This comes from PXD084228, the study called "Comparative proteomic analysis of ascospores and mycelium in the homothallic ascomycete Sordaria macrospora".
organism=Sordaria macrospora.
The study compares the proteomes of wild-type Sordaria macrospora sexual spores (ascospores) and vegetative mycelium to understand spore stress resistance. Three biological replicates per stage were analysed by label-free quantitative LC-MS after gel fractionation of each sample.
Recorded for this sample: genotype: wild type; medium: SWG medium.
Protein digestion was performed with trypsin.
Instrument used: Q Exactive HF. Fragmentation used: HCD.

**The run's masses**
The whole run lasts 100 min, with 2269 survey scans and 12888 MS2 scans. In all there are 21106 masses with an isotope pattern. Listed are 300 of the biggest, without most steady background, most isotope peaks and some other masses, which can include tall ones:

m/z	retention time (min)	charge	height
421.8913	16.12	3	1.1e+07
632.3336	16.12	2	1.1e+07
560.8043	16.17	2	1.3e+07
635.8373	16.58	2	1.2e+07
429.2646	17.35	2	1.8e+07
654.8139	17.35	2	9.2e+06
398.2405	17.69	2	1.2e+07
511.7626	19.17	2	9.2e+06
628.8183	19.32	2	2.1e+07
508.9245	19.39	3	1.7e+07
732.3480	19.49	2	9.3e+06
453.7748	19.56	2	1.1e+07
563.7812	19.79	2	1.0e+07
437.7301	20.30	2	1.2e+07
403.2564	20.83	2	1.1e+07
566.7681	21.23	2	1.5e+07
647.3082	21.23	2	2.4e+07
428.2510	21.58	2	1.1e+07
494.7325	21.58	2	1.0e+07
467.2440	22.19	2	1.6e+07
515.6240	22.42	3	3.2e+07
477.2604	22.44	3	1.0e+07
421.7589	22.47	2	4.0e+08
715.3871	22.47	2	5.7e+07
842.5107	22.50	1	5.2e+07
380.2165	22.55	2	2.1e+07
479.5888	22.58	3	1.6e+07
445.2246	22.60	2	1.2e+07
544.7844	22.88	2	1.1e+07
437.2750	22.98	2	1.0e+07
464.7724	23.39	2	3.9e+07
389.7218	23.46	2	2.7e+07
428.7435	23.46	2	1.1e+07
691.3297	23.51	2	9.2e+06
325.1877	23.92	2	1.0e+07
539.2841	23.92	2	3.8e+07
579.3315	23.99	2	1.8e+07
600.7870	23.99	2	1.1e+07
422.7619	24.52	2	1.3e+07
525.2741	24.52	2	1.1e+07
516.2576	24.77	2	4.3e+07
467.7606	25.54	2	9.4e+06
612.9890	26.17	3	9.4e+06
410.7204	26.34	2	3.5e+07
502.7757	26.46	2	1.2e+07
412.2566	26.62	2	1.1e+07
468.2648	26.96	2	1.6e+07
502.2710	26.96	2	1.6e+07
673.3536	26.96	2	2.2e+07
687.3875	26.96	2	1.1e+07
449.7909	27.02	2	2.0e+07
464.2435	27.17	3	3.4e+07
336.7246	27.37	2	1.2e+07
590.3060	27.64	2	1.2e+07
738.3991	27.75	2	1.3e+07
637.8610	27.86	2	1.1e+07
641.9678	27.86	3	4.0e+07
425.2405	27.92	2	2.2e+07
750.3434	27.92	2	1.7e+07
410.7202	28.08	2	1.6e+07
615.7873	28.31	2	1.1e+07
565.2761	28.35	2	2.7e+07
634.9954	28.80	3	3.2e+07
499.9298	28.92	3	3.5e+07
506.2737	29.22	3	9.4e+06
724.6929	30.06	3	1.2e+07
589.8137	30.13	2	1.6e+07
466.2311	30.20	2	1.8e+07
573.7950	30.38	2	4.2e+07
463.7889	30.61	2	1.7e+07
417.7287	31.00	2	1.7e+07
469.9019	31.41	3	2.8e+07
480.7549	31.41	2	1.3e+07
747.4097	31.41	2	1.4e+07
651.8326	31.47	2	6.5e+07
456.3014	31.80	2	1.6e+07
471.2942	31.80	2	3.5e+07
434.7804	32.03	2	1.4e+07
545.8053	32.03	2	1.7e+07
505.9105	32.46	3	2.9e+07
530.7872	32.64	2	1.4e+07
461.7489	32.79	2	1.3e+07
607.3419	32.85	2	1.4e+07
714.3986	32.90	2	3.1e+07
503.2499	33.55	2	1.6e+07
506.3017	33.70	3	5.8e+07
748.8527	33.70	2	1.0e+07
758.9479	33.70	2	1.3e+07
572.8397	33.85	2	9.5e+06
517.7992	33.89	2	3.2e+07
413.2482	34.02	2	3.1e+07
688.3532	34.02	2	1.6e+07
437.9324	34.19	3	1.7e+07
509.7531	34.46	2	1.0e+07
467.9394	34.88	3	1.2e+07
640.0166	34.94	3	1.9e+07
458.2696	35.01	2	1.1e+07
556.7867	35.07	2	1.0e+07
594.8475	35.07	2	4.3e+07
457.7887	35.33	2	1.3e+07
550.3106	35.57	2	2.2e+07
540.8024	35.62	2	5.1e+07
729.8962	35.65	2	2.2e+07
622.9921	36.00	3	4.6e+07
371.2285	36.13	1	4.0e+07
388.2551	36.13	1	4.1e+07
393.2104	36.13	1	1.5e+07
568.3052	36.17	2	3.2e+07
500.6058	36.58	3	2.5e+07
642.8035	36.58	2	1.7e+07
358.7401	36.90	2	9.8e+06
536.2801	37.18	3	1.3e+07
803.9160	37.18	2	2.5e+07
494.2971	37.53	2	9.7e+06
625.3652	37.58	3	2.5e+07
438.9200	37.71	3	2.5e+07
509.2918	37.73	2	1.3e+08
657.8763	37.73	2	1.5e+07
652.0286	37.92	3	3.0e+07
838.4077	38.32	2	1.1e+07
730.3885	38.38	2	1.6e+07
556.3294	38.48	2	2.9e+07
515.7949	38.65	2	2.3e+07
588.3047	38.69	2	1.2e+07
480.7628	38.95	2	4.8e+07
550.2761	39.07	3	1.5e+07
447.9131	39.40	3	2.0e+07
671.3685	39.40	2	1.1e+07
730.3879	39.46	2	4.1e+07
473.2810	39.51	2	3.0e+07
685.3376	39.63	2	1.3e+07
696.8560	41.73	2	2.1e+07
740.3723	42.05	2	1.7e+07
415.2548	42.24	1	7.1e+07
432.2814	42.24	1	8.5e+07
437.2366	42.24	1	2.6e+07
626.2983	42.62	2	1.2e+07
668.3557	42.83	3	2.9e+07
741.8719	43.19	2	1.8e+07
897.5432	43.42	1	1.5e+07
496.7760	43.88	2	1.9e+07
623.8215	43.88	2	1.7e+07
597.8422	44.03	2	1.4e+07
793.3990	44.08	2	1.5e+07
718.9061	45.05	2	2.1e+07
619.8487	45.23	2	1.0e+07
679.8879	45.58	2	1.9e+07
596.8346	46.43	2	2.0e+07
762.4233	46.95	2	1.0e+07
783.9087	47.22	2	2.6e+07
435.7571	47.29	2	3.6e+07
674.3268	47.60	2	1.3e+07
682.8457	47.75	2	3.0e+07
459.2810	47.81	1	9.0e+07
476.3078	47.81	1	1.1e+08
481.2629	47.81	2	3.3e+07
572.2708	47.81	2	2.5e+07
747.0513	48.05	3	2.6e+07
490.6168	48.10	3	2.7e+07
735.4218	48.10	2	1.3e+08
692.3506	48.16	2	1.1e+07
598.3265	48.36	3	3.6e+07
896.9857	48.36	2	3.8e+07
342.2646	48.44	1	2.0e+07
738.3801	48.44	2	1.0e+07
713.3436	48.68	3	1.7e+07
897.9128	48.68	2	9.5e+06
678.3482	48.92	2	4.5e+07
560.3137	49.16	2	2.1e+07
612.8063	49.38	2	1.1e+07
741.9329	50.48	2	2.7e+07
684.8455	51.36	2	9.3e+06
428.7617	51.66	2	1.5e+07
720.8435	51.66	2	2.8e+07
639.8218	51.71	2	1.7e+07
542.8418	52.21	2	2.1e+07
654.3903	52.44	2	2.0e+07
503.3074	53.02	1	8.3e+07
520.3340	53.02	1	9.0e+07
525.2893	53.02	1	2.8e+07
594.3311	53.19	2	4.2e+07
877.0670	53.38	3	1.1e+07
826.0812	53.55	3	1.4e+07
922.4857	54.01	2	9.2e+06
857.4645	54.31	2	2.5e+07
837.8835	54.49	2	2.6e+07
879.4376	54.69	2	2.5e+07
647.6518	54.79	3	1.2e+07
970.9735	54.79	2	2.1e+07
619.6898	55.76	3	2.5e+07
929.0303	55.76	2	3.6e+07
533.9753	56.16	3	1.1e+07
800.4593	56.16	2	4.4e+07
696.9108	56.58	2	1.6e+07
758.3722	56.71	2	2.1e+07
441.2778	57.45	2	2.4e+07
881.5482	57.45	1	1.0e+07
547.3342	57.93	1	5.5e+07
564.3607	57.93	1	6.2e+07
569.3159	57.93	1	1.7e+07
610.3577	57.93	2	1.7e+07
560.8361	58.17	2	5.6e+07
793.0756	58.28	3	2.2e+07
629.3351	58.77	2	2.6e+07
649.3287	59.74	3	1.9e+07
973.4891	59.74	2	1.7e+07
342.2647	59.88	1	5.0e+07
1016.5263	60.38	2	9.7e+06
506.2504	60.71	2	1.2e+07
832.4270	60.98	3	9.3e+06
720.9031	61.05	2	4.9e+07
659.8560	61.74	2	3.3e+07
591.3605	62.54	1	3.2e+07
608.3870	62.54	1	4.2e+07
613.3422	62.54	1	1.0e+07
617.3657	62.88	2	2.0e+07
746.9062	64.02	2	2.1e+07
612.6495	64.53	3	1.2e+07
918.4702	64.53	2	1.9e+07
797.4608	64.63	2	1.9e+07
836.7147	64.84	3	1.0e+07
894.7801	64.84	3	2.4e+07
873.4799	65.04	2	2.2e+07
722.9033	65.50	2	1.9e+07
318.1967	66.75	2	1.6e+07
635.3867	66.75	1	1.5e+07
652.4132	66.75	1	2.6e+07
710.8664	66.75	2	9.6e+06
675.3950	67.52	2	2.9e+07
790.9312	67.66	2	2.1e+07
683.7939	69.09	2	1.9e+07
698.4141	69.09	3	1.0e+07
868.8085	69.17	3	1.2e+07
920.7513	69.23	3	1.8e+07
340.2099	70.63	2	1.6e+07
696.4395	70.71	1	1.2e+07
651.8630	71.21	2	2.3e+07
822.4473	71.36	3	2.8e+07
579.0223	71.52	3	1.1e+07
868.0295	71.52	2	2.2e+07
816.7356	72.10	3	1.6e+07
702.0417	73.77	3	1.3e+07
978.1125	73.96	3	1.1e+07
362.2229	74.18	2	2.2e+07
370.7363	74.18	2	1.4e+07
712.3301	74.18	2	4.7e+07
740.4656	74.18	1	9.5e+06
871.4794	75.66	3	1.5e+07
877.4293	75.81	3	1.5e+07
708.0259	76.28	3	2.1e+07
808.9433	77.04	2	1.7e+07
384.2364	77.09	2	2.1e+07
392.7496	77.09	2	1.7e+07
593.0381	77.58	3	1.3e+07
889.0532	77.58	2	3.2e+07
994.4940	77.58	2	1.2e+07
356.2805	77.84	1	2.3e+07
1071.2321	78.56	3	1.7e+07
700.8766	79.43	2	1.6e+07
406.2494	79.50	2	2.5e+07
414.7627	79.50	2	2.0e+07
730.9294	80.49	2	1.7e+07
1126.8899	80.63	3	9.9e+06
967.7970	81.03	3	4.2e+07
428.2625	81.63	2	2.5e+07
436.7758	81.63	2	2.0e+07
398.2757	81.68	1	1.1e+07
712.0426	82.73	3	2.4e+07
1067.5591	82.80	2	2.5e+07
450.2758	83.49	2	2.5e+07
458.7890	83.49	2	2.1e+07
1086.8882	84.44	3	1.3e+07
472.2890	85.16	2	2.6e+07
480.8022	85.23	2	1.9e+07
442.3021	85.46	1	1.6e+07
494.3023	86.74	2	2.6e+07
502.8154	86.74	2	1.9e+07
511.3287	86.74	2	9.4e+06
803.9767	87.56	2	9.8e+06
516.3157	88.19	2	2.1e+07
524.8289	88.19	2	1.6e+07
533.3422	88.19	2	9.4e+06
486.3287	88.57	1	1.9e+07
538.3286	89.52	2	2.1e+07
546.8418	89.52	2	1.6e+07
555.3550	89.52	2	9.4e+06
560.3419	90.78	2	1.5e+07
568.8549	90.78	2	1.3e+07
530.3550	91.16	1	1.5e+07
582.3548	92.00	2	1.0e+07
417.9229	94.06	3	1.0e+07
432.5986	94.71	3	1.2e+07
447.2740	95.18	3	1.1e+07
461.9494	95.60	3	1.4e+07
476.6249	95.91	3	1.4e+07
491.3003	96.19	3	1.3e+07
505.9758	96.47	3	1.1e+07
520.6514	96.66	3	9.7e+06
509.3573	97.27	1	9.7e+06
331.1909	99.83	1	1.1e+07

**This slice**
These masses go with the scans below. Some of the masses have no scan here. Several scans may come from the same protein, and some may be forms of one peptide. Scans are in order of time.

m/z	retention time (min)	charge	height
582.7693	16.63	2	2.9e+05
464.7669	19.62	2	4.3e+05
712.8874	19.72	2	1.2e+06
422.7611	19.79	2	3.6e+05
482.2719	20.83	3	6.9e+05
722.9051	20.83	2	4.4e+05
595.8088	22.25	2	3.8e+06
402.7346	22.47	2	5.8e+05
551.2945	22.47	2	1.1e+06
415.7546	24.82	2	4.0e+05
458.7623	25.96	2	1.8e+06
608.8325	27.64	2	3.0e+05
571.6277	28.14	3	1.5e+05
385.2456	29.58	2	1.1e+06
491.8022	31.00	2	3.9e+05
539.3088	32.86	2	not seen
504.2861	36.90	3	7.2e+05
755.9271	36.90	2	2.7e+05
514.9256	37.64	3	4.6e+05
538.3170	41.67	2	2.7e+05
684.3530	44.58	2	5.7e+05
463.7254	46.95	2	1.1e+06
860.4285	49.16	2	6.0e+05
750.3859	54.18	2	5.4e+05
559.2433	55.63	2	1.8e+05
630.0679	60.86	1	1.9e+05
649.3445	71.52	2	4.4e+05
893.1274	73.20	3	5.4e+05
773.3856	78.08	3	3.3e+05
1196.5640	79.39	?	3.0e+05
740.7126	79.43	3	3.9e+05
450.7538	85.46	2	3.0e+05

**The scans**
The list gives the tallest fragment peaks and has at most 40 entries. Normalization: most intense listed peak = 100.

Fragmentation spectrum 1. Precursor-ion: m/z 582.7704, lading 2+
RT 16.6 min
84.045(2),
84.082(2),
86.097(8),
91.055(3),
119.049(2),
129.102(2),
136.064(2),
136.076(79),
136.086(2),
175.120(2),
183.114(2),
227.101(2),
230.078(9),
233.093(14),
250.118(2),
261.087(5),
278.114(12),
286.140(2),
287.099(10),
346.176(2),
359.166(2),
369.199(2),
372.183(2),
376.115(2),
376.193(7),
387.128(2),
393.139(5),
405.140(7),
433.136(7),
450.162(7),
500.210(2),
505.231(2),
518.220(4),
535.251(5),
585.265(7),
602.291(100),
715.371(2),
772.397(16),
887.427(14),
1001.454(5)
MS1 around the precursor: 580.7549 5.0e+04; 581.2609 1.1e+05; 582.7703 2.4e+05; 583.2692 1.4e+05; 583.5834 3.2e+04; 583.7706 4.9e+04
Match: YNDGIPENSR
Conf.: 99%
Protein: NADP-dependent oxidoreductase domain-containing protein (SMACR_00541, A0A8S8ZX50)
Annotation: 175.120 (y(1)), 376.193 (y(3)), 505.231 (y(4)), 602.291 (y(5)), 715.371 (y(6)), 772.397 (y(7)), 887.427 (y(8)), 1001.454 (y(9)), 278.114 (b(2)), 393.139 (b(3)), 450.162 (b(4)), 359.166 (y(3)-NH3), 585.265 (y(5)-NH3), 261.087 (b(2)-NH3), 376.115 (b(3)-NH3), 433.136 (b(4)-NH3), 250.118 (a(2)), 227.101 (int. PE), 230.078 (int. ND), 286.140 (int. DGI), 287.099 (int. NDG), 84.045 (immonium E-H2O), 86.097 (immonium L/I), 136.076 (immonium Y)

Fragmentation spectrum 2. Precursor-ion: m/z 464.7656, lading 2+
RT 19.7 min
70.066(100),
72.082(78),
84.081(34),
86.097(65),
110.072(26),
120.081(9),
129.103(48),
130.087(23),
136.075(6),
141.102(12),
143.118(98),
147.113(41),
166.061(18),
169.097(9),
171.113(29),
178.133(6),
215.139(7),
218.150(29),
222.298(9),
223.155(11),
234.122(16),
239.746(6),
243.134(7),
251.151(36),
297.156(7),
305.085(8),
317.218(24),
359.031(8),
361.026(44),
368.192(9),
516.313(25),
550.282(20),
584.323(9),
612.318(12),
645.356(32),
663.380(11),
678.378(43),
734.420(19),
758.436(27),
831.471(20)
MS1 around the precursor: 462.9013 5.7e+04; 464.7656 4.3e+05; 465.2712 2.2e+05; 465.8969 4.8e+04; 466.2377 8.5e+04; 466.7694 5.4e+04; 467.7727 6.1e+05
Match: PPAGAAFVAK
Conf.: 99%
Protein: DUF292-domain-containing protein (SMACR_01828, A0A8S9A2Z4)
Annotation: 147.113 (y(1)), 218.150 (y(2)), 317.218 (y(3)), 663.380 (y(7)), 734.420 (y(8)), 831.471 (y(9)), 612.318 (b(7)), 129.103 (y(1)-H2O), 130.087 (y(1)-NH3), 584.323 (a(7)), 297.156 (int. PAGA), 368.192 (int. PAGAA), 70.066 (immonium P), 72.082 (immonium V), 84.081 (immonium K-NH3), 120.081 (immonium F)

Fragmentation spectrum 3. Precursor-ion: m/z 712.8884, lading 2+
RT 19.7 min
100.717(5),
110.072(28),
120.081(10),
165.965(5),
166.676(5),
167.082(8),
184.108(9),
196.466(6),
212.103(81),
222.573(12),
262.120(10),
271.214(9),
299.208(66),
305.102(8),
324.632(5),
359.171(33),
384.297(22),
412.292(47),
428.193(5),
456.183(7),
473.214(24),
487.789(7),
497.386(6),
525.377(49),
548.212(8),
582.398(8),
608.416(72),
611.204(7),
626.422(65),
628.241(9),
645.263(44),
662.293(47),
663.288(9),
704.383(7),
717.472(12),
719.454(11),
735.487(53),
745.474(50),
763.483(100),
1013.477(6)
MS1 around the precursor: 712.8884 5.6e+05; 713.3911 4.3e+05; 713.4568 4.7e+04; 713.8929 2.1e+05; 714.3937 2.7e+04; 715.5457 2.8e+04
Match: KGLILTMGSFAGVM
Conf.: 55%
Protein: Very-long-chain 3-oxoacyl-CoA reductase (SMACR_01146, A0A8S8ZU05), if the peptide is right
Annotation: 1013.477 (y(10)), 299.208 (b(3)), 412.292 (b(4)), 525.377 (b(5)), 626.422 (b(6)), 608.416 (b(6)-H2O), 271.214 (a(3)), 384.297 (a(4)), 120.081 (immonium F)

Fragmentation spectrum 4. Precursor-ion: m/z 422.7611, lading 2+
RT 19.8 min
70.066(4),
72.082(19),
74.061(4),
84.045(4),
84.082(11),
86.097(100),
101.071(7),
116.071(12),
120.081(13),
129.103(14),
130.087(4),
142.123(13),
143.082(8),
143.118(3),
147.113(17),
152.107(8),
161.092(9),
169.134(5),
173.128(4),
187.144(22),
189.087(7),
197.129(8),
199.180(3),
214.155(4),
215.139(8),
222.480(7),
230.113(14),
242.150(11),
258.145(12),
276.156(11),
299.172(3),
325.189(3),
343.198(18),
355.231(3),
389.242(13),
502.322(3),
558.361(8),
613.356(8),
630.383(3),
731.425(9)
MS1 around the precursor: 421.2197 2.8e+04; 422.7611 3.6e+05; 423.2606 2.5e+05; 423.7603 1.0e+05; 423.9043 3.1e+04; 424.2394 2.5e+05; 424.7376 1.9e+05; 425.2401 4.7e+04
Match: LTQLIEK
Conf.: 99%
Protein: PITH domain-containing protein (SMACR_05952, A0A8S8ZSY9)
Annotation: 147.113 (y(1)), 276.156 (y(2)), 389.242 (y(3)), 502.322 (y(4)), 630.383 (y(5)), 731.425 (y(6)), 215.139 (b(2)), 343.198 (b(3)), 129.103 (y(1)-H2O), 130.087 (y(1)-NH3), 258.145 (y(2)-H2O), 613.356 (y(5)-NH3), 197.129 (b(2)-H2O), 325.189 (b(3)-H2O), 187.144 (a(2)), 214.155 (int. QL-CO), 230.113 (int. TQ), 242.150 (int. QL), 74.061 (immonium T), 84.045 (immonium E-H2O), 84.082 (immonium K-NH3), 86.097 (immonium L/I), 101.071 (immonium Q)

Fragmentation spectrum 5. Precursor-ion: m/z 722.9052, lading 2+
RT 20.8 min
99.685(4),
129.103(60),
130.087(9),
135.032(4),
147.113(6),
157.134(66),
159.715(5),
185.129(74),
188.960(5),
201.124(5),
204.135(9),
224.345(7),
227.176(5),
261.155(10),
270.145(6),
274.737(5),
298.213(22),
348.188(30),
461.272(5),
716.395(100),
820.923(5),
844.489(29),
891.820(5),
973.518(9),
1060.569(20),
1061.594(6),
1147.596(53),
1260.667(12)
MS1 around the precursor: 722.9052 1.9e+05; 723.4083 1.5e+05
Match: ALLSSEKPSALSGGK
Conf.: 99%
Protein: PITH domain-containing protein (SMACR_05952, A0A8S8ZSY9)
Annotation: 147.113 (y(1)), 204.135 (y(2)), 261.155 (y(3)), 348.188 (y(4)), 461.272 (y(5)), 716.395 (y(8)), 844.489 (y(9)), 1060.569 (y(11)), 1147.596 (y(12)), 185.129 (b(2)), 298.213 (b(3)), 129.103 (y(1)-H2O), 130.087 (y(1)-NH3), 157.134 (a(2)), 201.124 (int. LS), 227.176 (int. LL)

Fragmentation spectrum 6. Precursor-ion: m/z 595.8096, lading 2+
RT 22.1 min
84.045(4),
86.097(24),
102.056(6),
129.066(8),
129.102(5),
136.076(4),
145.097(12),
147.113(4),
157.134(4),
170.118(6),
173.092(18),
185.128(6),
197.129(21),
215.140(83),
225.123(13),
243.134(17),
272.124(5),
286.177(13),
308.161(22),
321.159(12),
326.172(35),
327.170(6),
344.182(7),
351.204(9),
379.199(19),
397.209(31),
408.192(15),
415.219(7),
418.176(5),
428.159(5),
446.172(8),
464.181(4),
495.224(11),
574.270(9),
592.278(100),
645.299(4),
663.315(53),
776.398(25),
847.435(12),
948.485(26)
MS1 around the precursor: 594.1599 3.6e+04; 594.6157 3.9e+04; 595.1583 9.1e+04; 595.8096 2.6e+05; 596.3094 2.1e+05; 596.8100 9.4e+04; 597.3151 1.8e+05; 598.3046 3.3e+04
Match: unassigned

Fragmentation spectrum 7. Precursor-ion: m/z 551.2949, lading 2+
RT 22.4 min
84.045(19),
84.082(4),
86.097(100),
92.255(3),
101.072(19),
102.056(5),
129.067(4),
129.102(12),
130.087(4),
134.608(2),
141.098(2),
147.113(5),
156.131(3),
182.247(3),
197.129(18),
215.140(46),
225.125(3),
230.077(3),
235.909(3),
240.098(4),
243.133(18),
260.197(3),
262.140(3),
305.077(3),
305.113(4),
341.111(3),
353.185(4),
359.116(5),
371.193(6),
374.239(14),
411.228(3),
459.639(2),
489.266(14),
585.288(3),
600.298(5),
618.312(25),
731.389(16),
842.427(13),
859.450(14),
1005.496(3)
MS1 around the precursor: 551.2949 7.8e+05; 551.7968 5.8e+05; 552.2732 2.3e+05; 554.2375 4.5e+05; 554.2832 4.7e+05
Match: IEQIEDNLK
Conf.: 99%
Protein: NADP-dependent oxidoreductase domain-containing protein (SMACR_00541, A0A8S8ZX50)
Annotation: 147.113 (y(1)), 260.197 (y(2)), 374.239 (y(3)), 489.266 (y(4)), 618.312 (y(5)), 731.389 (y(6)), 859.450 (y(7)), 243.133 (b(2)), 371.193 (b(3)), 129.102 (y(1)-H2O), 130.087 (y(1)-NH3), 600.298 (y(5)-H2O), 842.427 (y(7)-NH3), 225.125 (b(2)-H2O), 353.185 (b(3)-H2O), 215.140 (a(2)), 230.077 (int. DN), 341.111 (int. EDN-H2O), 359.116 (int. EDN), 84.045 (immonium E-H2O), 84.082 (immonium K-NH3), 86.097 (immonium L/I), 101.072 (immonium Q), 102.056 (immonium E)

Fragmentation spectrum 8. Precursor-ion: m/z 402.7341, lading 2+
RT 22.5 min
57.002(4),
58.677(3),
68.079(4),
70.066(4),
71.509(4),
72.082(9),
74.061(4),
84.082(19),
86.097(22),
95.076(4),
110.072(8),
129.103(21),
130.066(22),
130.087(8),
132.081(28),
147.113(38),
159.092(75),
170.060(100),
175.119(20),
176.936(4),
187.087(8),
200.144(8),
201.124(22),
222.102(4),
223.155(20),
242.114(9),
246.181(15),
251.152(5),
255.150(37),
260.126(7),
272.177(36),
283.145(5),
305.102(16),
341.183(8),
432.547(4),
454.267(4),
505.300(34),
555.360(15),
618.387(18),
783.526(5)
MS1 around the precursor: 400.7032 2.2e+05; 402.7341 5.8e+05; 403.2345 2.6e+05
Match: WLTGTVK
Conf.: 85%
Protein: S-adenosyl-L-methionine-dependent methyltransferase (SMACR_12883, A0A8S8ZAW5)
Annotation: 147.113 (y(1)), 246.181 (y(2)), 505.300 (y(5)), 618.387 (y(6)), 129.103 (y(1)-H2O), 130.087 (y(1)-NH3), 272.177 (a(2)), 242.114 (int. TGT-H2O), 260.126 (int. TGT), 72.082 (immonium V), 74.061 (immonium T), 84.082 (immonium K-NH3), 86.097 (immonium L/I), 159.092 (immonium W)

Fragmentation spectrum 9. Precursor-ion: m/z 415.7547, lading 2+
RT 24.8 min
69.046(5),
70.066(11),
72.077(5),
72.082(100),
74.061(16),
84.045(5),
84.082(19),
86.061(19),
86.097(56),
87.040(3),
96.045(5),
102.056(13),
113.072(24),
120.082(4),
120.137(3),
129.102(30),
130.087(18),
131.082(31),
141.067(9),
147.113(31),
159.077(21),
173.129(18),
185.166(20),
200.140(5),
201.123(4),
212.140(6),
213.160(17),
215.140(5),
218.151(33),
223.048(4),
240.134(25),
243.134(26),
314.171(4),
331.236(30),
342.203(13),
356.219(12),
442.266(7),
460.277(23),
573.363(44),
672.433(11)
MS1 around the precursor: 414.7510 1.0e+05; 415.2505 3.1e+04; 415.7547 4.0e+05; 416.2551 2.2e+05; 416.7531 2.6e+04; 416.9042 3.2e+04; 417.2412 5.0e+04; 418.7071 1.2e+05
Match: GTVLELAK
Conf.: 99%
Protein: PITH domain-containing protein (SMACR_05952, A0A8S8ZSY9)
Annotation: 147.113 (y(1)), 218.151 (y(2)), 331.236 (y(3)), 460.277 (y(4)), 573.363 (y(5)), 672.433 (y(6)), 159.077 (b(2)), 129.102 (y(1)-H2O), 130.087 (y(1)-NH3), 200.140 (y(2)-H2O), 201.123 (y(2)-NH3), 442.266 (y(4)-H2O), 141.067 (b(2)-H2O), 240.134 (b(3)-H2O), 131.082 (a(2)), 185.166 (int. VL-CO), 213.160 (int. VL), 215.140 (int. LE-CO), 243.134 (int. LE), 314.171 (int. ELA), 342.203 (int. VLE), 356.219 (int. LEL), 72.082 (immonium V), 74.061 (immonium T), 84.045 (immonium E-H2O), 84.082 (immonium K-NH3), 86.097 (immonium L/I), 102.056 (immonium E)

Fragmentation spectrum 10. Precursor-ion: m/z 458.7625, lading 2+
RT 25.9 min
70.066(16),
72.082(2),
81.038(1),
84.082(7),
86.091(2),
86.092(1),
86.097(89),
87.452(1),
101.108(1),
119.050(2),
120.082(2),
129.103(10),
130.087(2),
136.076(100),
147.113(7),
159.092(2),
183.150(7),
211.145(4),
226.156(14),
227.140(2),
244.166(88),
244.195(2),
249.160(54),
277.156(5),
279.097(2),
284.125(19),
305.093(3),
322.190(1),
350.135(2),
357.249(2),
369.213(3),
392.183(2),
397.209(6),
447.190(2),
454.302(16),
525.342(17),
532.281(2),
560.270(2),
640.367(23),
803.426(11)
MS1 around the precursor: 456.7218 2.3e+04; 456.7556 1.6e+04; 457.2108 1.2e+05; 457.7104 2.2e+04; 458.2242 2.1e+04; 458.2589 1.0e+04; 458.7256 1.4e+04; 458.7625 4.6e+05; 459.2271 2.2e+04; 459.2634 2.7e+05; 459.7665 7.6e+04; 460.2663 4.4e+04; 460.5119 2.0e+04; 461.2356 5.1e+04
Match: LYDAPLPK
Conf.: 99%
Protein: S-adenosyl-L-methionine-dependent methyltransferase (SMACR_12883, A0A8S8ZAW5)
Annotation: 147.113 (y(1)), 244.166 (y(2)), 357.249 (y(3)), 454.302 (y(4)), 525.342 (y(5)), 640.367 (y(6)), 803.426 (y(7)), 277.156 (b(2)), 392.183 (b(3)), 560.270 (b(5)), 129.103 (y(1)-H2O), 130.087 (y(1)-NH3), 226.156 (y(2)-H2O), 227.140 (y(2)-NH3), 249.160 (a(2)), 532.281 (a(5)), 183.150 (int. PL-CO), 211.145 (int. PL), 279.097 (int. YD), 284.125 (int. DAP), 350.135 (int. YDA), 397.209 (int. DAPL), 447.190 (int. YDAP), 70.066 (immonium P), 84.082 (immonium K-NH3), 86.097 (immonium L/I), 101.108 (immonium K), 136.076 (immonium Y)

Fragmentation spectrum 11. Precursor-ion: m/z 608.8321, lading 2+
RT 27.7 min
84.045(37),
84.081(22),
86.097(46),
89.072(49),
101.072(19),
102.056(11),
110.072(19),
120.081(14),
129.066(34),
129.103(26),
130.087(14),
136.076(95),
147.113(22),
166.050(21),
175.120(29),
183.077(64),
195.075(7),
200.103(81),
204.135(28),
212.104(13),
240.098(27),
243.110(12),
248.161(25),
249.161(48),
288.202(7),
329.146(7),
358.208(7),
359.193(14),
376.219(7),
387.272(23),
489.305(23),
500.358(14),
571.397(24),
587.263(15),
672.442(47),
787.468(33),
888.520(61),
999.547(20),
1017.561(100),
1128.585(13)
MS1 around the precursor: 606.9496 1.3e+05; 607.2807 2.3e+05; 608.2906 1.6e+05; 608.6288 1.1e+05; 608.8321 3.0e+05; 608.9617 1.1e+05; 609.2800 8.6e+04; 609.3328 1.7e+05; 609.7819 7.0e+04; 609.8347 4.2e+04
Match: AQETDTALVLR
Conf.: 99%
Protein: 2-nitropropane dioxygenase (SMACR_03439, A0A8S8ZP41)
Annotation: 175.120 (y(1)), 288.202 (y(2)), 387.272 (y(3)), 500.358 (y(4)), 571.397 (y(5)), 672.442 (y(6)), 787.468 (y(7)), 888.520 (y(8)), 1017.561 (y(9)), 200.103 (b(2)), 329.146 (b(3)), 999.547 (y(9)-H2O), 1128.585 (y(10)-NH3), 183.077 (b(2)-NH3), 84.045 (immonium E-H2O), 86.097 (immonium L/I), 101.072 (immonium Q), 102.056 (immonium E)

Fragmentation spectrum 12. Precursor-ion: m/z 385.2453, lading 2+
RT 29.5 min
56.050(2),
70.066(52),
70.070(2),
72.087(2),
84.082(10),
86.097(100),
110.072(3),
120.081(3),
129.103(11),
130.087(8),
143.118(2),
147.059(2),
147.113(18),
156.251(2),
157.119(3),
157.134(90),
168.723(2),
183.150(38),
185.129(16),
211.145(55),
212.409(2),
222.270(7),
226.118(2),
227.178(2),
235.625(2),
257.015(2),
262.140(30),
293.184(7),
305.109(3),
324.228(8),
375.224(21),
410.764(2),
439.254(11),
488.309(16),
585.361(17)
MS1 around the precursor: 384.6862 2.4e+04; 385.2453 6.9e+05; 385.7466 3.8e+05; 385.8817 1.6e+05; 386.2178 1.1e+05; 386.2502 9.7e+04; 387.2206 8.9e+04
Match: ALPLIDK
Conf.: 98%
Protein: NADP-dependent oxidoreductase domain-containing protein (SMACR_00541, A0A8S8ZX50)
Annotation: 147.113 (y(1)), 262.140 (y(2)), 375.224 (y(3)), 488.309 (y(4)), 585.361 (y(5)), 293.184 (y(5) 2+), 185.129 (b(2)), 129.103 (y(1)-H2O), 130.087 (y(1)-NH3), 157.134 (a(2)), 183.150 (int. LP-CO), 211.145 (int. LP), 227.178 (int. LI), 324.228 (int. LPL), 439.254 (int. PLID), 70.066 (immonium P), 84.082 (immonium K-NH3), 86.097 (immonium L/I)

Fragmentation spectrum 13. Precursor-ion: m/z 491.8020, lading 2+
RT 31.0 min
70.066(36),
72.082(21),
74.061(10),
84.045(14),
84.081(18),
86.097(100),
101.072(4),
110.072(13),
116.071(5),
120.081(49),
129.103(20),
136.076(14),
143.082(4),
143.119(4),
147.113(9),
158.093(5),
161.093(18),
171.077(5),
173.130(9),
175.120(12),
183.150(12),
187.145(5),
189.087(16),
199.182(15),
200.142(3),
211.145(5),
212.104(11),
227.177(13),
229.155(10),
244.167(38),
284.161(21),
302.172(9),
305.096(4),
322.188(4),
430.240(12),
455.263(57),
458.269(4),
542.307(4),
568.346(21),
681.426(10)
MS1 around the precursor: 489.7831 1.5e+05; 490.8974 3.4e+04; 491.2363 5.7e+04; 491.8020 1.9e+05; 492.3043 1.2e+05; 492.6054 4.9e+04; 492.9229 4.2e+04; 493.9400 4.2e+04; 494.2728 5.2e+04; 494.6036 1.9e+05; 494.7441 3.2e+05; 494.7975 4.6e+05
Match: TSLLIPNPK
Conf.: 99%
Protein: Very-long-chain 3-oxoacyl-CoA reductase (SMACR_01146, A0A8S8ZU05)
Annotation: 147.113 (y(1)), 244.167 (y(2)), 455.263 (y(4)), 568.346 (y(5)), 681.426 (y(6)), 189.087 (b(2)), 302.172 (b(3)), 129.103 (y(1)-H2O), 171.077 (b(2)-H2O), 284.161 (b(3)-H2O), 74.061 (a(1)), 161.093 (a(2)), 183.150 (int. IP-CO), 199.182 (int. LL-CO), 211.145 (int. IP), 212.104 (int. PN), 227.177 (int. LL), 70.066 (immonium P), 84.081 (immonium K-NH3), 86.097 (immonium L/I)

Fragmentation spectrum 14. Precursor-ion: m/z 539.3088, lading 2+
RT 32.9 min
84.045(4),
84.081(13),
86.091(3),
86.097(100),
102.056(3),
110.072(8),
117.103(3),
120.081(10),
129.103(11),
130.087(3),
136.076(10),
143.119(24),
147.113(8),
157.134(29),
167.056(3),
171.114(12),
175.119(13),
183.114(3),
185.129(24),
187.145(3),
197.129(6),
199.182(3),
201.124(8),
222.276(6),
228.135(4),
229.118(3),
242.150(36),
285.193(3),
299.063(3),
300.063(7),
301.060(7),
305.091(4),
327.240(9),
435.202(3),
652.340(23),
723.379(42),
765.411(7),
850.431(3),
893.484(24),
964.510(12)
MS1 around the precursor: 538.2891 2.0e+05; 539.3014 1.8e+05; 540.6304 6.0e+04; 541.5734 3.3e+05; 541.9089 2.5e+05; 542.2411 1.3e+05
Match: LAGIASINYR
Conf.: 99%
Protein: Kynurenine formamidase (SMACR_06785, A0A8S8ZPL0)
Annotation: 175.119 (y(1)), 652.340 (y(5)), 723.379 (y(6)), 893.484 (y(8)), 185.129 (b(2)), 242.150 (b(3)), 435.202 (y(3)-NH3), 157.134 (a(2)), 143.119 (int. GI-CO), 171.114 (int. GI), 183.114 (int. SI-H2O), 201.124 (int. SI), 228.135 (int. IN), 86.097 (immonium L/I), 136.076 (immonium Y)

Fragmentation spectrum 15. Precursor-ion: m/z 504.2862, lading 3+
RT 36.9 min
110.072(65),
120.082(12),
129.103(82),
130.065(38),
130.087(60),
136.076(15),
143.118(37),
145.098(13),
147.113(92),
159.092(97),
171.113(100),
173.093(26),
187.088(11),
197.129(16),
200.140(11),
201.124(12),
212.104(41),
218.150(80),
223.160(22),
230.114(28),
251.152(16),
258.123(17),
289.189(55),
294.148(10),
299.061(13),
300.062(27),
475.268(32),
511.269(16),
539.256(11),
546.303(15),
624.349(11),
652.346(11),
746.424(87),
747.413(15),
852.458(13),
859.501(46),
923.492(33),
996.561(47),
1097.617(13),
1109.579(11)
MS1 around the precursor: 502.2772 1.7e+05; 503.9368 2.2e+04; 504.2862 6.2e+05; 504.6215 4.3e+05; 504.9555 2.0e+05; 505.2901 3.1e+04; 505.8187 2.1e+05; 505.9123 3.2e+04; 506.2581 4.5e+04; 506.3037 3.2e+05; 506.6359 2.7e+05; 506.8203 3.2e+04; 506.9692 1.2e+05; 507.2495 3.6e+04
Match: LGATATHLSLAWAAK
Conf.: 99%
Protein: NADP-dependent oxidoreductase domain-containing protein (SMACR_00541, A0A8S8ZX50)
Annotation: 147.113 (y(1)), 218.150 (y(2)), 289.189 (y(3)), 145.098 (y(3) 2+), 475.268 (y(4)), 546.303 (y(5)), 746.424 (y(7)), 859.501 (y(8)), 996.561 (y(9)), 1097.617 (y(10)), 171.113 (b(2)), 652.346 (b(7)), 852.458 (b(9)), 129.103 (y(1)-H2O), 130.087 (y(1)-NH3), 200.140 (y(2)-H2O), 201.124 (y(2)-NH3), 747.413 (b(8)-H2O), 143.118 (a(2)), 624.349 (a(7)), 173.093 (int. AT), 212.104 (int. GAT-H2O), 230.114 (int. GAT), 251.152 (int. HL), 258.123 (int. AW), 110.072 (immonium H), 159.092 (immonium W)

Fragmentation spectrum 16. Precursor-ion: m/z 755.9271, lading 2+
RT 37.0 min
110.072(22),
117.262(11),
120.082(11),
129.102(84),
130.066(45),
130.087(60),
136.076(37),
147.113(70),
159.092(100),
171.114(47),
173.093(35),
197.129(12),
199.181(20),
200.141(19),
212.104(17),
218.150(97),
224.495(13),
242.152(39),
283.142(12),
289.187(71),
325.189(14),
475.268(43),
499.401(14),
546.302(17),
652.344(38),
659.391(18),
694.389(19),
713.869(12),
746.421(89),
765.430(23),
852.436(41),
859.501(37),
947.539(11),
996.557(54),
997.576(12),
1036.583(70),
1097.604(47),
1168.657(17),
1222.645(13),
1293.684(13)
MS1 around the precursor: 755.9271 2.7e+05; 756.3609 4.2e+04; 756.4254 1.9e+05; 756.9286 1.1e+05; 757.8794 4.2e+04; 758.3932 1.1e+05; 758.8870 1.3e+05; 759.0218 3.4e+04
Same neutral mass as scan 15, at another charge and at about the same time. Recurring here: scan 15's y(2), y(3), y(4), y(5), y(7), y(8), y(9) and y(10).
Match: LGATATHLSLAWAAK
Conf.: 99%
Protein: NADP-dependent oxidoreductase domain-containing protein (SMACR_00541, A0A8S8ZX50)
Annotation: 147.113 (y(1)), 218.150 (y(2)), 289.187 (y(3)), 475.268 (y(4)), 546.302 (y(5)), 659.391 (y(6)), 746.421 (y(7)), 859.501 (y(8)), 996.557 (y(9)), 1097.604 (y(10)), 1168.657 (y(11)), 171.114 (b(2)), 242.152 (b(3)), 652.344 (b(7)), 765.430 (b(8)), 1036.583 (b(11)), 1222.645 (b(12)), 1293.684 (b(13)), 129.102 (y(1)-H2O), 130.087 (y(1)-NH3), 200.141 (y(2)-H2O), 325.189 (b(4)-H2O), 947.539 (b(10)-H2O), 173.093 (int. AT), 110.072 (immonium H), 159.092 (immonium W)

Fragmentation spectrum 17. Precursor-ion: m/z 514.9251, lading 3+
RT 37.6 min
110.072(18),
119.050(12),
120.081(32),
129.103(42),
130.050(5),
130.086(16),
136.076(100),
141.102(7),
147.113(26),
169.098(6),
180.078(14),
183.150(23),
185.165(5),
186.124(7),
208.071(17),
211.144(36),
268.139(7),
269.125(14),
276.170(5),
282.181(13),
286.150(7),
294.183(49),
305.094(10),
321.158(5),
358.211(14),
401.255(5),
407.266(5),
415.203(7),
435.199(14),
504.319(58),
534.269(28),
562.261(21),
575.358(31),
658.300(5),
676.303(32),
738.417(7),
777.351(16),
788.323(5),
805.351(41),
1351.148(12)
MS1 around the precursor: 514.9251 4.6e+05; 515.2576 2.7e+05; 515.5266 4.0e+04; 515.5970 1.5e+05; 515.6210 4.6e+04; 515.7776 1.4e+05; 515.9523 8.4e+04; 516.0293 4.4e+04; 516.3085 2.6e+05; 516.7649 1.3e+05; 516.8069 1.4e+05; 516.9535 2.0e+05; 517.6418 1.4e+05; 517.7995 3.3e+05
Match: ERFENEYAPLFK
Conf.: 99%
Protein: NADP-dependent oxidoreductase domain-containing protein (SMACR_00541, A0A8S8ZX50)
Annotation: 147.113 (y(1)), 294.183 (y(2)), 407.266 (y(3)), 504.319 (y(4)), 575.358 (y(5)), 738.417 (y(6)), 286.150 (b(2)), 562.261 (b(4)), 676.303 (b(5)), 805.351 (b(6)), 129.103 (y(1)-H2O), 130.086 (y(1)-NH3), 276.170 (y(2)-H2O), 268.139 (b(2)-H2O), 269.125 (b(2)-NH3), 415.203 (b(3)-H2O), 658.300 (b(5)-H2O), 788.323 (b(6)-NH3), 534.269 (a(4)), 777.351 (a(6)), 141.102 (int. AP-CO), 169.098 (int. AP), 183.150 (int. PL-CO), 211.144 (int. PL), 282.181 (int. APL), 358.211 (int. PLF), 120.081 (immonium F), 136.076 (immonium Y)

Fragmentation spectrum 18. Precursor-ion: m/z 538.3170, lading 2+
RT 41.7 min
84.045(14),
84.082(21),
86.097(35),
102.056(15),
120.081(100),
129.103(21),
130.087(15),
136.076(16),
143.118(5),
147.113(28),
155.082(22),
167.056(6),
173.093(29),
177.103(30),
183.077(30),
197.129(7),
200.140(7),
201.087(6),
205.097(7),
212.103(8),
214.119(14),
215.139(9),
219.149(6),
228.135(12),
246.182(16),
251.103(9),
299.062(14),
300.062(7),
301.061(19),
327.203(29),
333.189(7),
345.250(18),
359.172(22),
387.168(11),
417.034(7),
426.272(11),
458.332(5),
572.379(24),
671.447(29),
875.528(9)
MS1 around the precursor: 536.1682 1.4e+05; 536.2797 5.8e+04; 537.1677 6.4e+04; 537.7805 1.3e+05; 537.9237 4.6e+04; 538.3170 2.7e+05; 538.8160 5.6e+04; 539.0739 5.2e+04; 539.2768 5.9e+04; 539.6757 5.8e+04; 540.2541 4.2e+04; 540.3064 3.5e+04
Match: EAGFVNIVVK
Conf.: 90%
Protein: a variant or close relative of S-adenosyl-L-methionine-dependent methyltransferase (SMACR_12883, A0A8S8ZAW5)
Annotation: 147.113 (y(1)), 246.182 (y(2)), 345.250 (y(3)), 458.332 (y(4)), 572.379 (y(5)), 671.447 (y(6)), 875.528 (y(8)), 201.087 (b(2)), 129.103 (y(1)-H2O), 130.087 (y(1)-NH3), 183.077 (b(2)-H2O), 387.168 (b(4)-H2O), 102.056 (a(1)), 173.093 (a(2)), 177.103 (int. GF-CO), 200.140 (int. NI-CO), 205.097 (int. GF), 214.119 (int. VN), 228.135 (int. NI), 327.203 (int. VNI), 426.272 (int. VNIV), 84.045 (immonium E-H2O), 84.082 (immonium K-NH3), 86.097 (immonium L/I), 120.081 (immonium F)

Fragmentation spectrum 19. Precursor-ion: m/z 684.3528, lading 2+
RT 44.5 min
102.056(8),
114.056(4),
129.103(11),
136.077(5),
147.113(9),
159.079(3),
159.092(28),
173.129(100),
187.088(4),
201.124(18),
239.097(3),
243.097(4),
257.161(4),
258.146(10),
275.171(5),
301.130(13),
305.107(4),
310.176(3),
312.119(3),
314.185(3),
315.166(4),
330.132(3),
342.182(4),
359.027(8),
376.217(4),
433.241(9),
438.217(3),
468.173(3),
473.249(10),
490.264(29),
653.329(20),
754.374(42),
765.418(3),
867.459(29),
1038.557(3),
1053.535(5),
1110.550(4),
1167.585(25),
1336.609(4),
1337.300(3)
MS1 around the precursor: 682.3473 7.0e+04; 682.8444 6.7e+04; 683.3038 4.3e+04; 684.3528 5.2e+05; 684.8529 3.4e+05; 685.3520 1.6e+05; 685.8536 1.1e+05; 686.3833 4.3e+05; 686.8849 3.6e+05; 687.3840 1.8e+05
Match: SLGGWLTYGGTQK
Conf.: 99%
Protein: NADP-dependent oxidoreductase domain-containing protein (SMACR_00541, A0A8S8ZX50)
Annotation: 147.113 (y(1)), 275.171 (y(2)), 376.217 (y(3)), 433.241 (y(4)), 490.264 (y(5)), 653.329 (y(6)), 754.374 (y(7)), 867.459 (y(8)), 1053.535 (y(9)), 1110.550 (y(10)), 1167.585 (y(11)), 201.124 (b(2)), 258.146 (b(3)), 315.166 (b(4)), 129.103 (y(1)-H2O), 257.161 (y(2)-H2O), 173.129 (a(2)), 301.130 (int. GGW), 136.077 (immonium Y), 159.092 (immonium W)

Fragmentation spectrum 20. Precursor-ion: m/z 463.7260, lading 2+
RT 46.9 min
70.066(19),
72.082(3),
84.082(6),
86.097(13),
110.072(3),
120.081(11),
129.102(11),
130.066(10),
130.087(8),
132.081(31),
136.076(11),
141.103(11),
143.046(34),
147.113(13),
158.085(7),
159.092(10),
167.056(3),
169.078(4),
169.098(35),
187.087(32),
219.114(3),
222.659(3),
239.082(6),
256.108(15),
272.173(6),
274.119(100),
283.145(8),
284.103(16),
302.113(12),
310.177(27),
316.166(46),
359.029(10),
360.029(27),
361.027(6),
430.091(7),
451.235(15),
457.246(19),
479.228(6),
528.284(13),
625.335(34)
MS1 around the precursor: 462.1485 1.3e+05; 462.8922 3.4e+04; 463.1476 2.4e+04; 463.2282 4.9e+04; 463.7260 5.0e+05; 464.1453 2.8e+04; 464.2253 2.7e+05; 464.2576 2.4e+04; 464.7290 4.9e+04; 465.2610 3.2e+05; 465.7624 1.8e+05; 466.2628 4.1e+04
Match: DWPAFYK
Conf.: 99%
Protein: S-adenosyl-L-methionine-dependent methyltransferase (SMACR_12883, A0A8S8ZAW5)
Annotation: 147.113 (y(1)), 310.177 (y(2)), 457.246 (y(3)), 528.284 (y(4)), 625.335 (y(5)), 302.113 (b(2)), 129.102 (y(1)-H2O), 130.087 (y(1)-NH3), 284.103 (b(2)-H2O), 274.119 (a(2)), 141.103 (int. PA-CO), 169.098 (int. PA), 219.114 (int. AF), 316.166 (int. PAF), 479.228 (int. PAFY), 70.066 (immonium P), 84.082 (immonium K-NH3), 120.081 (immonium F), 136.076 (immonium Y), 159.092 (immonium W)

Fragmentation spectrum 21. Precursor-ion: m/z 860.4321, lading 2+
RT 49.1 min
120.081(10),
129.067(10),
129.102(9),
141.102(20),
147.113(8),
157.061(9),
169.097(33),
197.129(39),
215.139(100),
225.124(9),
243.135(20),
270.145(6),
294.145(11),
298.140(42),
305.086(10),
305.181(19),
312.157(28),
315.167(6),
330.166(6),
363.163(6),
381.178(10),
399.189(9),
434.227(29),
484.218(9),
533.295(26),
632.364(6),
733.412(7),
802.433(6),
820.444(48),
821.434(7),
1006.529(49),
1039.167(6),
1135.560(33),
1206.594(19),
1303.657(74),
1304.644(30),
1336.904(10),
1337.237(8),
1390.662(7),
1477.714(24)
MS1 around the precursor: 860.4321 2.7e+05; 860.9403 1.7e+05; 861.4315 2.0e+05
Match: EISSPAEWSTVVEGTK
Conf.: 99%
Protein: PITH domain-containing protein (SMACR_05952, A0A8S8ZSY9)
Annotation: 147.113 (y(1)), 305.181 (y(3)), 434.227 (y(4)), 533.295 (y(5)), 632.364 (y(6)), 733.412 (y(7)), 820.444 (y(8)), 1006.529 (y(9)), 1135.560 (y(10)), 1206.594 (y(11)), 1303.657 (y(12)), 1477.714 (y(14)), 243.135 (b(2)), 330.166 (b(3)), 129.102 (y(1)-H2O), 802.433 (y(8)-H2O), 225.124 (b(2)-H2O), 312.157 (b(3)-H2O), 399.189 (b(4)-H2O), 215.139 (a(2)), 141.102 (int. PA-CO), 169.097 (int. PA), 298.140 (int. PAE), 484.218 (int. PAEW)

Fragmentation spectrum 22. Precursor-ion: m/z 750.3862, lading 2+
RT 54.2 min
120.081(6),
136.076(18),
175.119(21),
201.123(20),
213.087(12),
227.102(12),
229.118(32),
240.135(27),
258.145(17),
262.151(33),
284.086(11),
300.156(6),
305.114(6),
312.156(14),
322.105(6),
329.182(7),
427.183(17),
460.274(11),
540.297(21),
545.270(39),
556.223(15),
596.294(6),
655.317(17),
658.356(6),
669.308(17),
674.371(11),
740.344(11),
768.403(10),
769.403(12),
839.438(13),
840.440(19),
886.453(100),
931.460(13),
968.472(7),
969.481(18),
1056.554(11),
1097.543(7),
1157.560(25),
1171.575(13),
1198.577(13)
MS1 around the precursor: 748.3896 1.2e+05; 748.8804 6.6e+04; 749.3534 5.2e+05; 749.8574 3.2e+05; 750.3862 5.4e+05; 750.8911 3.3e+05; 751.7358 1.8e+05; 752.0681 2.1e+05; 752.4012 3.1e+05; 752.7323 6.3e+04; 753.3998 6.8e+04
Match: GSIADGIPDVDELAK
Conf.: 90%
Protein: DUF292-domain-containing protein (SMACR_01828, A0A8S9A2Z4)
Annotation: 460.274 (y(4)), 674.371 (y(6)), 886.453 (y(8)), 1056.554 (y(10)), 1171.575 (y(11)), 258.145 (b(3)), 329.182 (b(4)), 201.123 (y(2)-NH3), 240.135 (b(3)-H2O), 596.294 (b(7)-H2O), 300.156 (int. IAD), 312.156 (int. PDV), 427.183 (int. PDVD), 556.223 (int. PDVDE), 669.308 (int. PDVDEL)

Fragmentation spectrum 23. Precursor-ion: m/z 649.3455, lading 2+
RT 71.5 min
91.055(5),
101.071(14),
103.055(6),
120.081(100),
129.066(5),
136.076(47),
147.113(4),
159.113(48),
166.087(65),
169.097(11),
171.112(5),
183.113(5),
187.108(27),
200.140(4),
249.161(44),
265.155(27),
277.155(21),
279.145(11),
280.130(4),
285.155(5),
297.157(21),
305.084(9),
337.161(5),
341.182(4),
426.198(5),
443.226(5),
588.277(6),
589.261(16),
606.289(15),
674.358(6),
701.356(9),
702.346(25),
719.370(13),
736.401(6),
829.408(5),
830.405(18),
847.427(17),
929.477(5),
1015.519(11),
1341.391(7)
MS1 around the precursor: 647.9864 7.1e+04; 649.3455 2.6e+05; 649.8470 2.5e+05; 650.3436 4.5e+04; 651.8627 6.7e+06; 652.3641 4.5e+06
Match: YLGNTGLQVSVF
Conf.: 99%
Protein: NADP-dependent oxidoreductase domain-containing protein (SMACR_00541, A0A8S8ZX50)
Annotation: 166.087 (y(1)), 265.155 (y(2)), 277.155 (b(2)), 606.289 (b(6)), 719.370 (b(7)), 847.427 (b(8)), 588.277 (b(6)-H2O), 589.261 (b(6)-NH3), 701.356 (b(7)-H2O), 702.346 (b(7)-NH3), 830.405 (b(8)-NH3), 929.477 (b(9)-NH3), 1015.519 (b(10)-H2O), 249.161 (a(2)), 159.113 (int. VS-CO), 169.097 (int. VS-H2O), 171.112 (int. LG), 187.108 (int. VS), 285.155 (int. LGN), 101.071 (immonium Q), 120.081 (immonium F), 136.076 (immonium Y)

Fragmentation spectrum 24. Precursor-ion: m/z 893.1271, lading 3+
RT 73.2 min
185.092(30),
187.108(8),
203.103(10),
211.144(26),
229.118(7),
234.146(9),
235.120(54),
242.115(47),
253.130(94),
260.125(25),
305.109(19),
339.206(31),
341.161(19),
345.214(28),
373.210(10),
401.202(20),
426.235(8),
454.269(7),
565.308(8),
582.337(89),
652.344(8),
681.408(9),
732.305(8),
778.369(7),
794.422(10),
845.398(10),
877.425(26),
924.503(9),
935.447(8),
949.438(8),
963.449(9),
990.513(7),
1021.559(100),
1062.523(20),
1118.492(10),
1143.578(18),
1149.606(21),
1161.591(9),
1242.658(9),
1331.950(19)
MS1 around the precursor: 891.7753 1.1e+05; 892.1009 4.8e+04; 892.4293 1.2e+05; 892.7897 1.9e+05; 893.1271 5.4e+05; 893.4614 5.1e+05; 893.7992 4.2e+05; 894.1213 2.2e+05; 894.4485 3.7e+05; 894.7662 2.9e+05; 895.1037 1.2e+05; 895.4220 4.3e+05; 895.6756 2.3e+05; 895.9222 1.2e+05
Match: FPNC(+57.02)NVIGTDISPIQPGWVPPNVR
Conf.: 90%
Protein: S-adenosyl-L-methionine-dependent methyltransferase (SMACR_12883, A0A8S8ZAW5)
Annotation: 582.337 (y(5)), 681.408 (y(6)), 924.503 (y(8)), 1021.559 (y(9)), 1149.606 (y(10)), 732.305 (b(6)), 845.398 (b(7)), 1118.492 (b(10)), 565.308 (y(5)-NH3), 341.161 (b(3)-H2O), 339.206 (int. PIQ), 426.235 (int. SPIQ)

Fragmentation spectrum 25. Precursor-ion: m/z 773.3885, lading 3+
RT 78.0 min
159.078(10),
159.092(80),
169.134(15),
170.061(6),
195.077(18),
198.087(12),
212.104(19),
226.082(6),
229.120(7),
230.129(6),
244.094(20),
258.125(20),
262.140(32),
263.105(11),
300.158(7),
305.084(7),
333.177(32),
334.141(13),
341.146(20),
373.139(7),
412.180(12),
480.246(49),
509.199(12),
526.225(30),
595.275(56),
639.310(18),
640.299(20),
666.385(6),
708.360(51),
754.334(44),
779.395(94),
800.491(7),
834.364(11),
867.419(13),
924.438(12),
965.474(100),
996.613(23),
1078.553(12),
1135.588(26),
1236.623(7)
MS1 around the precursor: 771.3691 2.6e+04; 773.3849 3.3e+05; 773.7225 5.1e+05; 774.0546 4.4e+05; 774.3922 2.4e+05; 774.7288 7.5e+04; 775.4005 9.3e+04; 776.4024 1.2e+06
Match: NPENAIDLGTGTGLWAIDFADK
Conf.: 99%
Protein: S-adenosyl-L-methionine-dependent methyltransferase (SMACR_12883, A0A8S8ZAW5)
Annotation: 262.140 (y(2)), 333.177 (y(3)), 480.246 (y(4)), 595.275 (y(5)), 708.360 (y(6)), 779.395 (y(7)), 965.474 (y(8)), 1078.553 (y(9)), 1135.588 (y(10)), 1236.623 (y(11)), 212.104 (b(2)), 341.146 (b(3)), 526.225 (b(5)), 639.310 (b(6)), 754.334 (b(7)), 867.419 (b(8)), 924.438 (b(9)), 195.077 (b(2)-NH3), 509.199 (b(5)-NH3), 159.078 (int. GT), 226.082 (int. EN-H2O), 229.120 (int. ID), 230.129 (int. WA-CO), 244.094 (int. EN), 258.125 (int. WA), 263.105 (int. DF), 300.158 (int. AID), 334.141 (int. DFA), 640.299 (int. PENAID), 159.092 (immonium W)

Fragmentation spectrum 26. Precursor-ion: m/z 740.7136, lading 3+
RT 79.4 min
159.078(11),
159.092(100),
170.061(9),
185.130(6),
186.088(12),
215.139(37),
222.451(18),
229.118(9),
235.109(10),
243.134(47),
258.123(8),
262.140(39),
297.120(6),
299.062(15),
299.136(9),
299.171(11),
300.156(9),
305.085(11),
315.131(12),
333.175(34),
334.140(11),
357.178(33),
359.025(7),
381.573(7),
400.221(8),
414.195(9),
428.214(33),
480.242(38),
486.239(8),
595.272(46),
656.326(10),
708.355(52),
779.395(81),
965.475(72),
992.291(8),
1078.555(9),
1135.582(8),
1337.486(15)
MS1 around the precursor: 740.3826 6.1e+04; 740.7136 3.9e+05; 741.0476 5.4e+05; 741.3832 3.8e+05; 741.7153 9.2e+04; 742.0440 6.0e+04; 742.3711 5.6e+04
Match: LENAIDLGTGTGLWAIDFADK
Conf.: 99%
Protein: a variant or close relative of S-adenosyl-L-methionine-dependent methyltransferase (SMACR_12883, A0A8S8ZAW5)
Annotation: 262.140 (y(2)), 333.175 (y(3)), 480.242 (y(4)), 595.272 (y(5)), 708.355 (y(6)), 779.395 (y(7)), 965.475 (y(8)), 1078.555 (y(9)), 1135.582 (y(10)), 243.134 (b(2)), 357.178 (b(3)), 428.214 (b(4)), 656.326 (b(6)), 215.139 (a(2)), 400.221 (a(4)), 159.078 (int. GT), 185.130 (int. AI), 186.088 (int. NA), 229.118 (int. ID), 258.123 (int. WA), 297.120 (int. ENA-H2O), 299.171 (int. NAI), 300.156 (int. AID), 315.131 (int. ENA), 334.140 (int. DFA), 486.239 (int. WAID), 159.092 (immonium W)

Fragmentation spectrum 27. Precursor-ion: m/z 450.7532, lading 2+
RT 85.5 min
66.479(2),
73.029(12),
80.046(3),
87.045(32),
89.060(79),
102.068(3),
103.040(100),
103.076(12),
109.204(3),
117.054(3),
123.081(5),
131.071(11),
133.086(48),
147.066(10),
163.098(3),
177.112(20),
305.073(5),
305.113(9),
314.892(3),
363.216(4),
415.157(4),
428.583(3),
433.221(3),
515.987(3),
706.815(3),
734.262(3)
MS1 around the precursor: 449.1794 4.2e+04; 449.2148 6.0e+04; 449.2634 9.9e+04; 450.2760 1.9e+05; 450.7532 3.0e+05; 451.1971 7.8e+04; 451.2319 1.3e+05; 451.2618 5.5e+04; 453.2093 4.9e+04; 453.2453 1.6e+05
Match: unidentified

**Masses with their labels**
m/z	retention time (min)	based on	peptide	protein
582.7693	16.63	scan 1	YNDGIPENSR	NADP-dependent oxidoreductase domain-containing protein (A0A8S8ZX50)
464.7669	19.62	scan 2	PPAGAAFVAK	DUF292-domain-containing protein (A0A8S9A2Z4)
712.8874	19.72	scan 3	KGLILTMGSFAGVM (uncertain)	Very-long-chain 3-oxoacyl-CoA reductase (A0A8S8ZU05), if the peptide is right
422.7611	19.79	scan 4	LTQLIEK	PITH domain-containing protein (A0A8S8ZSY9)
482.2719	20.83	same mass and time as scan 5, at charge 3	ALLSSEKPSALSGGK	PITH domain-containing protein (A0A8S8ZSY9)
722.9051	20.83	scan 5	ALLSSEKPSALSGGK	PITH domain-containing protein (A0A8S8ZSY9)
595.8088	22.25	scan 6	unknown	-
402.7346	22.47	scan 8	WLTGTVK	S-adenosyl-L-methionine-dependent methyltransferase (A0A8S8ZAW5)
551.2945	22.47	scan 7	IEQIEDNLK	NADP-dependent oxidoreductase domain-containing protein (A0A8S8ZX50)
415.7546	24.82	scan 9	GTVLELAK	PITH domain-containing protein (A0A8S8ZSY9)
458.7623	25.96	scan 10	LYDAPLPK	S-adenosyl-L-methionine-dependent methyltransferase (A0A8S8ZAW5)
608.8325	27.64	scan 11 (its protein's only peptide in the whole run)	AQETDTALVLR	2-nitropropane dioxygenase (A0A8S8ZP41) (rests on one peptide)
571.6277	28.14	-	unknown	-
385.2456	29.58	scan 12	ALPLIDK	NADP-dependent oxidoreductase domain-containing protein (A0A8S8ZX50)
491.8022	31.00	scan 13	TSLLIPNPK	Very-long-chain 3-oxoacyl-CoA reductase (A0A8S8ZU05)
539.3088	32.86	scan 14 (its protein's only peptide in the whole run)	LAGIASINYR	Kynurenine formamidase (A0A8S8ZPL0) (rests on one peptide)
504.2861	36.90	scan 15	LGATATHLSLAWAAK	NADP-dependent oxidoreductase domain-containing protein (A0A8S8ZX50)
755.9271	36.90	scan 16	LGATATHLSLAWAAK	NADP-dependent oxidoreductase domain-containing protein (A0A8S8ZX50)
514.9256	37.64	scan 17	ERFENEYAPLFK	NADP-dependent oxidoreductase domain-containing protein (A0A8S8ZX50)
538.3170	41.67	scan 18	EAGFVNIVVK	a variant or close relative of S-adenosyl-L-methionine-dependent methyltransferase (A0A8S8ZAW5)
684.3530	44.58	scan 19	SLGGWLTYGGTQK	NADP-dependent oxidoreductase domain-containing protein (A0A8S8ZX50)
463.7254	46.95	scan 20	DWPAFYK	S-adenosyl-L-methionine-dependent methyltransferase (A0A8S8ZAW5)
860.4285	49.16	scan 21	EISSPAEWSTVVEGTK	PITH domain-containing protein (A0A8S8ZSY9)
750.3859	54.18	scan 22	GSIADGIPDVDELAK	DUF292-domain-containing protein (A0A8S9A2Z4)
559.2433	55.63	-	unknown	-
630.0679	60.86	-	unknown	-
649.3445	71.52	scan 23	YLGNTGLQVSVF	NADP-dependent oxidoreductase domain-containing protein (A0A8S8ZX50)
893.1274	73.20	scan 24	FPNC(+57.02)NVIGTDISPIQPGWVPPNVR	S-adenosyl-L-methionine-dependent methyltransferase (A0A8S8ZAW5)
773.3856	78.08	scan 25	NPENAIDLGTGTGLWAIDFADK	S-adenosyl-L-methionine-dependent methyltransferase (A0A8S8ZAW5)
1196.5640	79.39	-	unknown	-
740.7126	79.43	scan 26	LENAIDLGTGTGLWAIDFADK	a variant or close relative of S-adenosyl-L-methionine-dependent methyltransferase (A0A8S8ZAW5)
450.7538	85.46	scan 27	unknown	-

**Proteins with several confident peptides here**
- Scans 1, 7, 12, 15, 16, 17, 19 and 23: 7 peptides of NADP-dependent oxidoreductase domain-containing protein (SMACR_00541, A0A8S8ZX50). These scans cover residues 70-94, 255-266, 287-296, 333-347 and 361-376 of its 403 residues.
- Scans 2 and 22: 2 peptides of DUF292-domain-containing protein (SMACR_01828, A0A8S9A2Z4). These scans cover residues 2-11 and 278-292 of its 299 residues.
- Scans 4, 5, 9 and 21: 4 peptides of PITH domain-containing protein (SMACR_05952, A0A8S8ZSY9). These scans cover residues 63-78, 110-117, 158-164 and 219-233 of its 380 residues.
- Scans 8, 10, 18, 20, 24, 25 and 26: 7 peptides of S-adenosyl-L-methionine-dependent methyltransferase (SMACR_12883, A0A8S8ZAW5) or of its close relatives.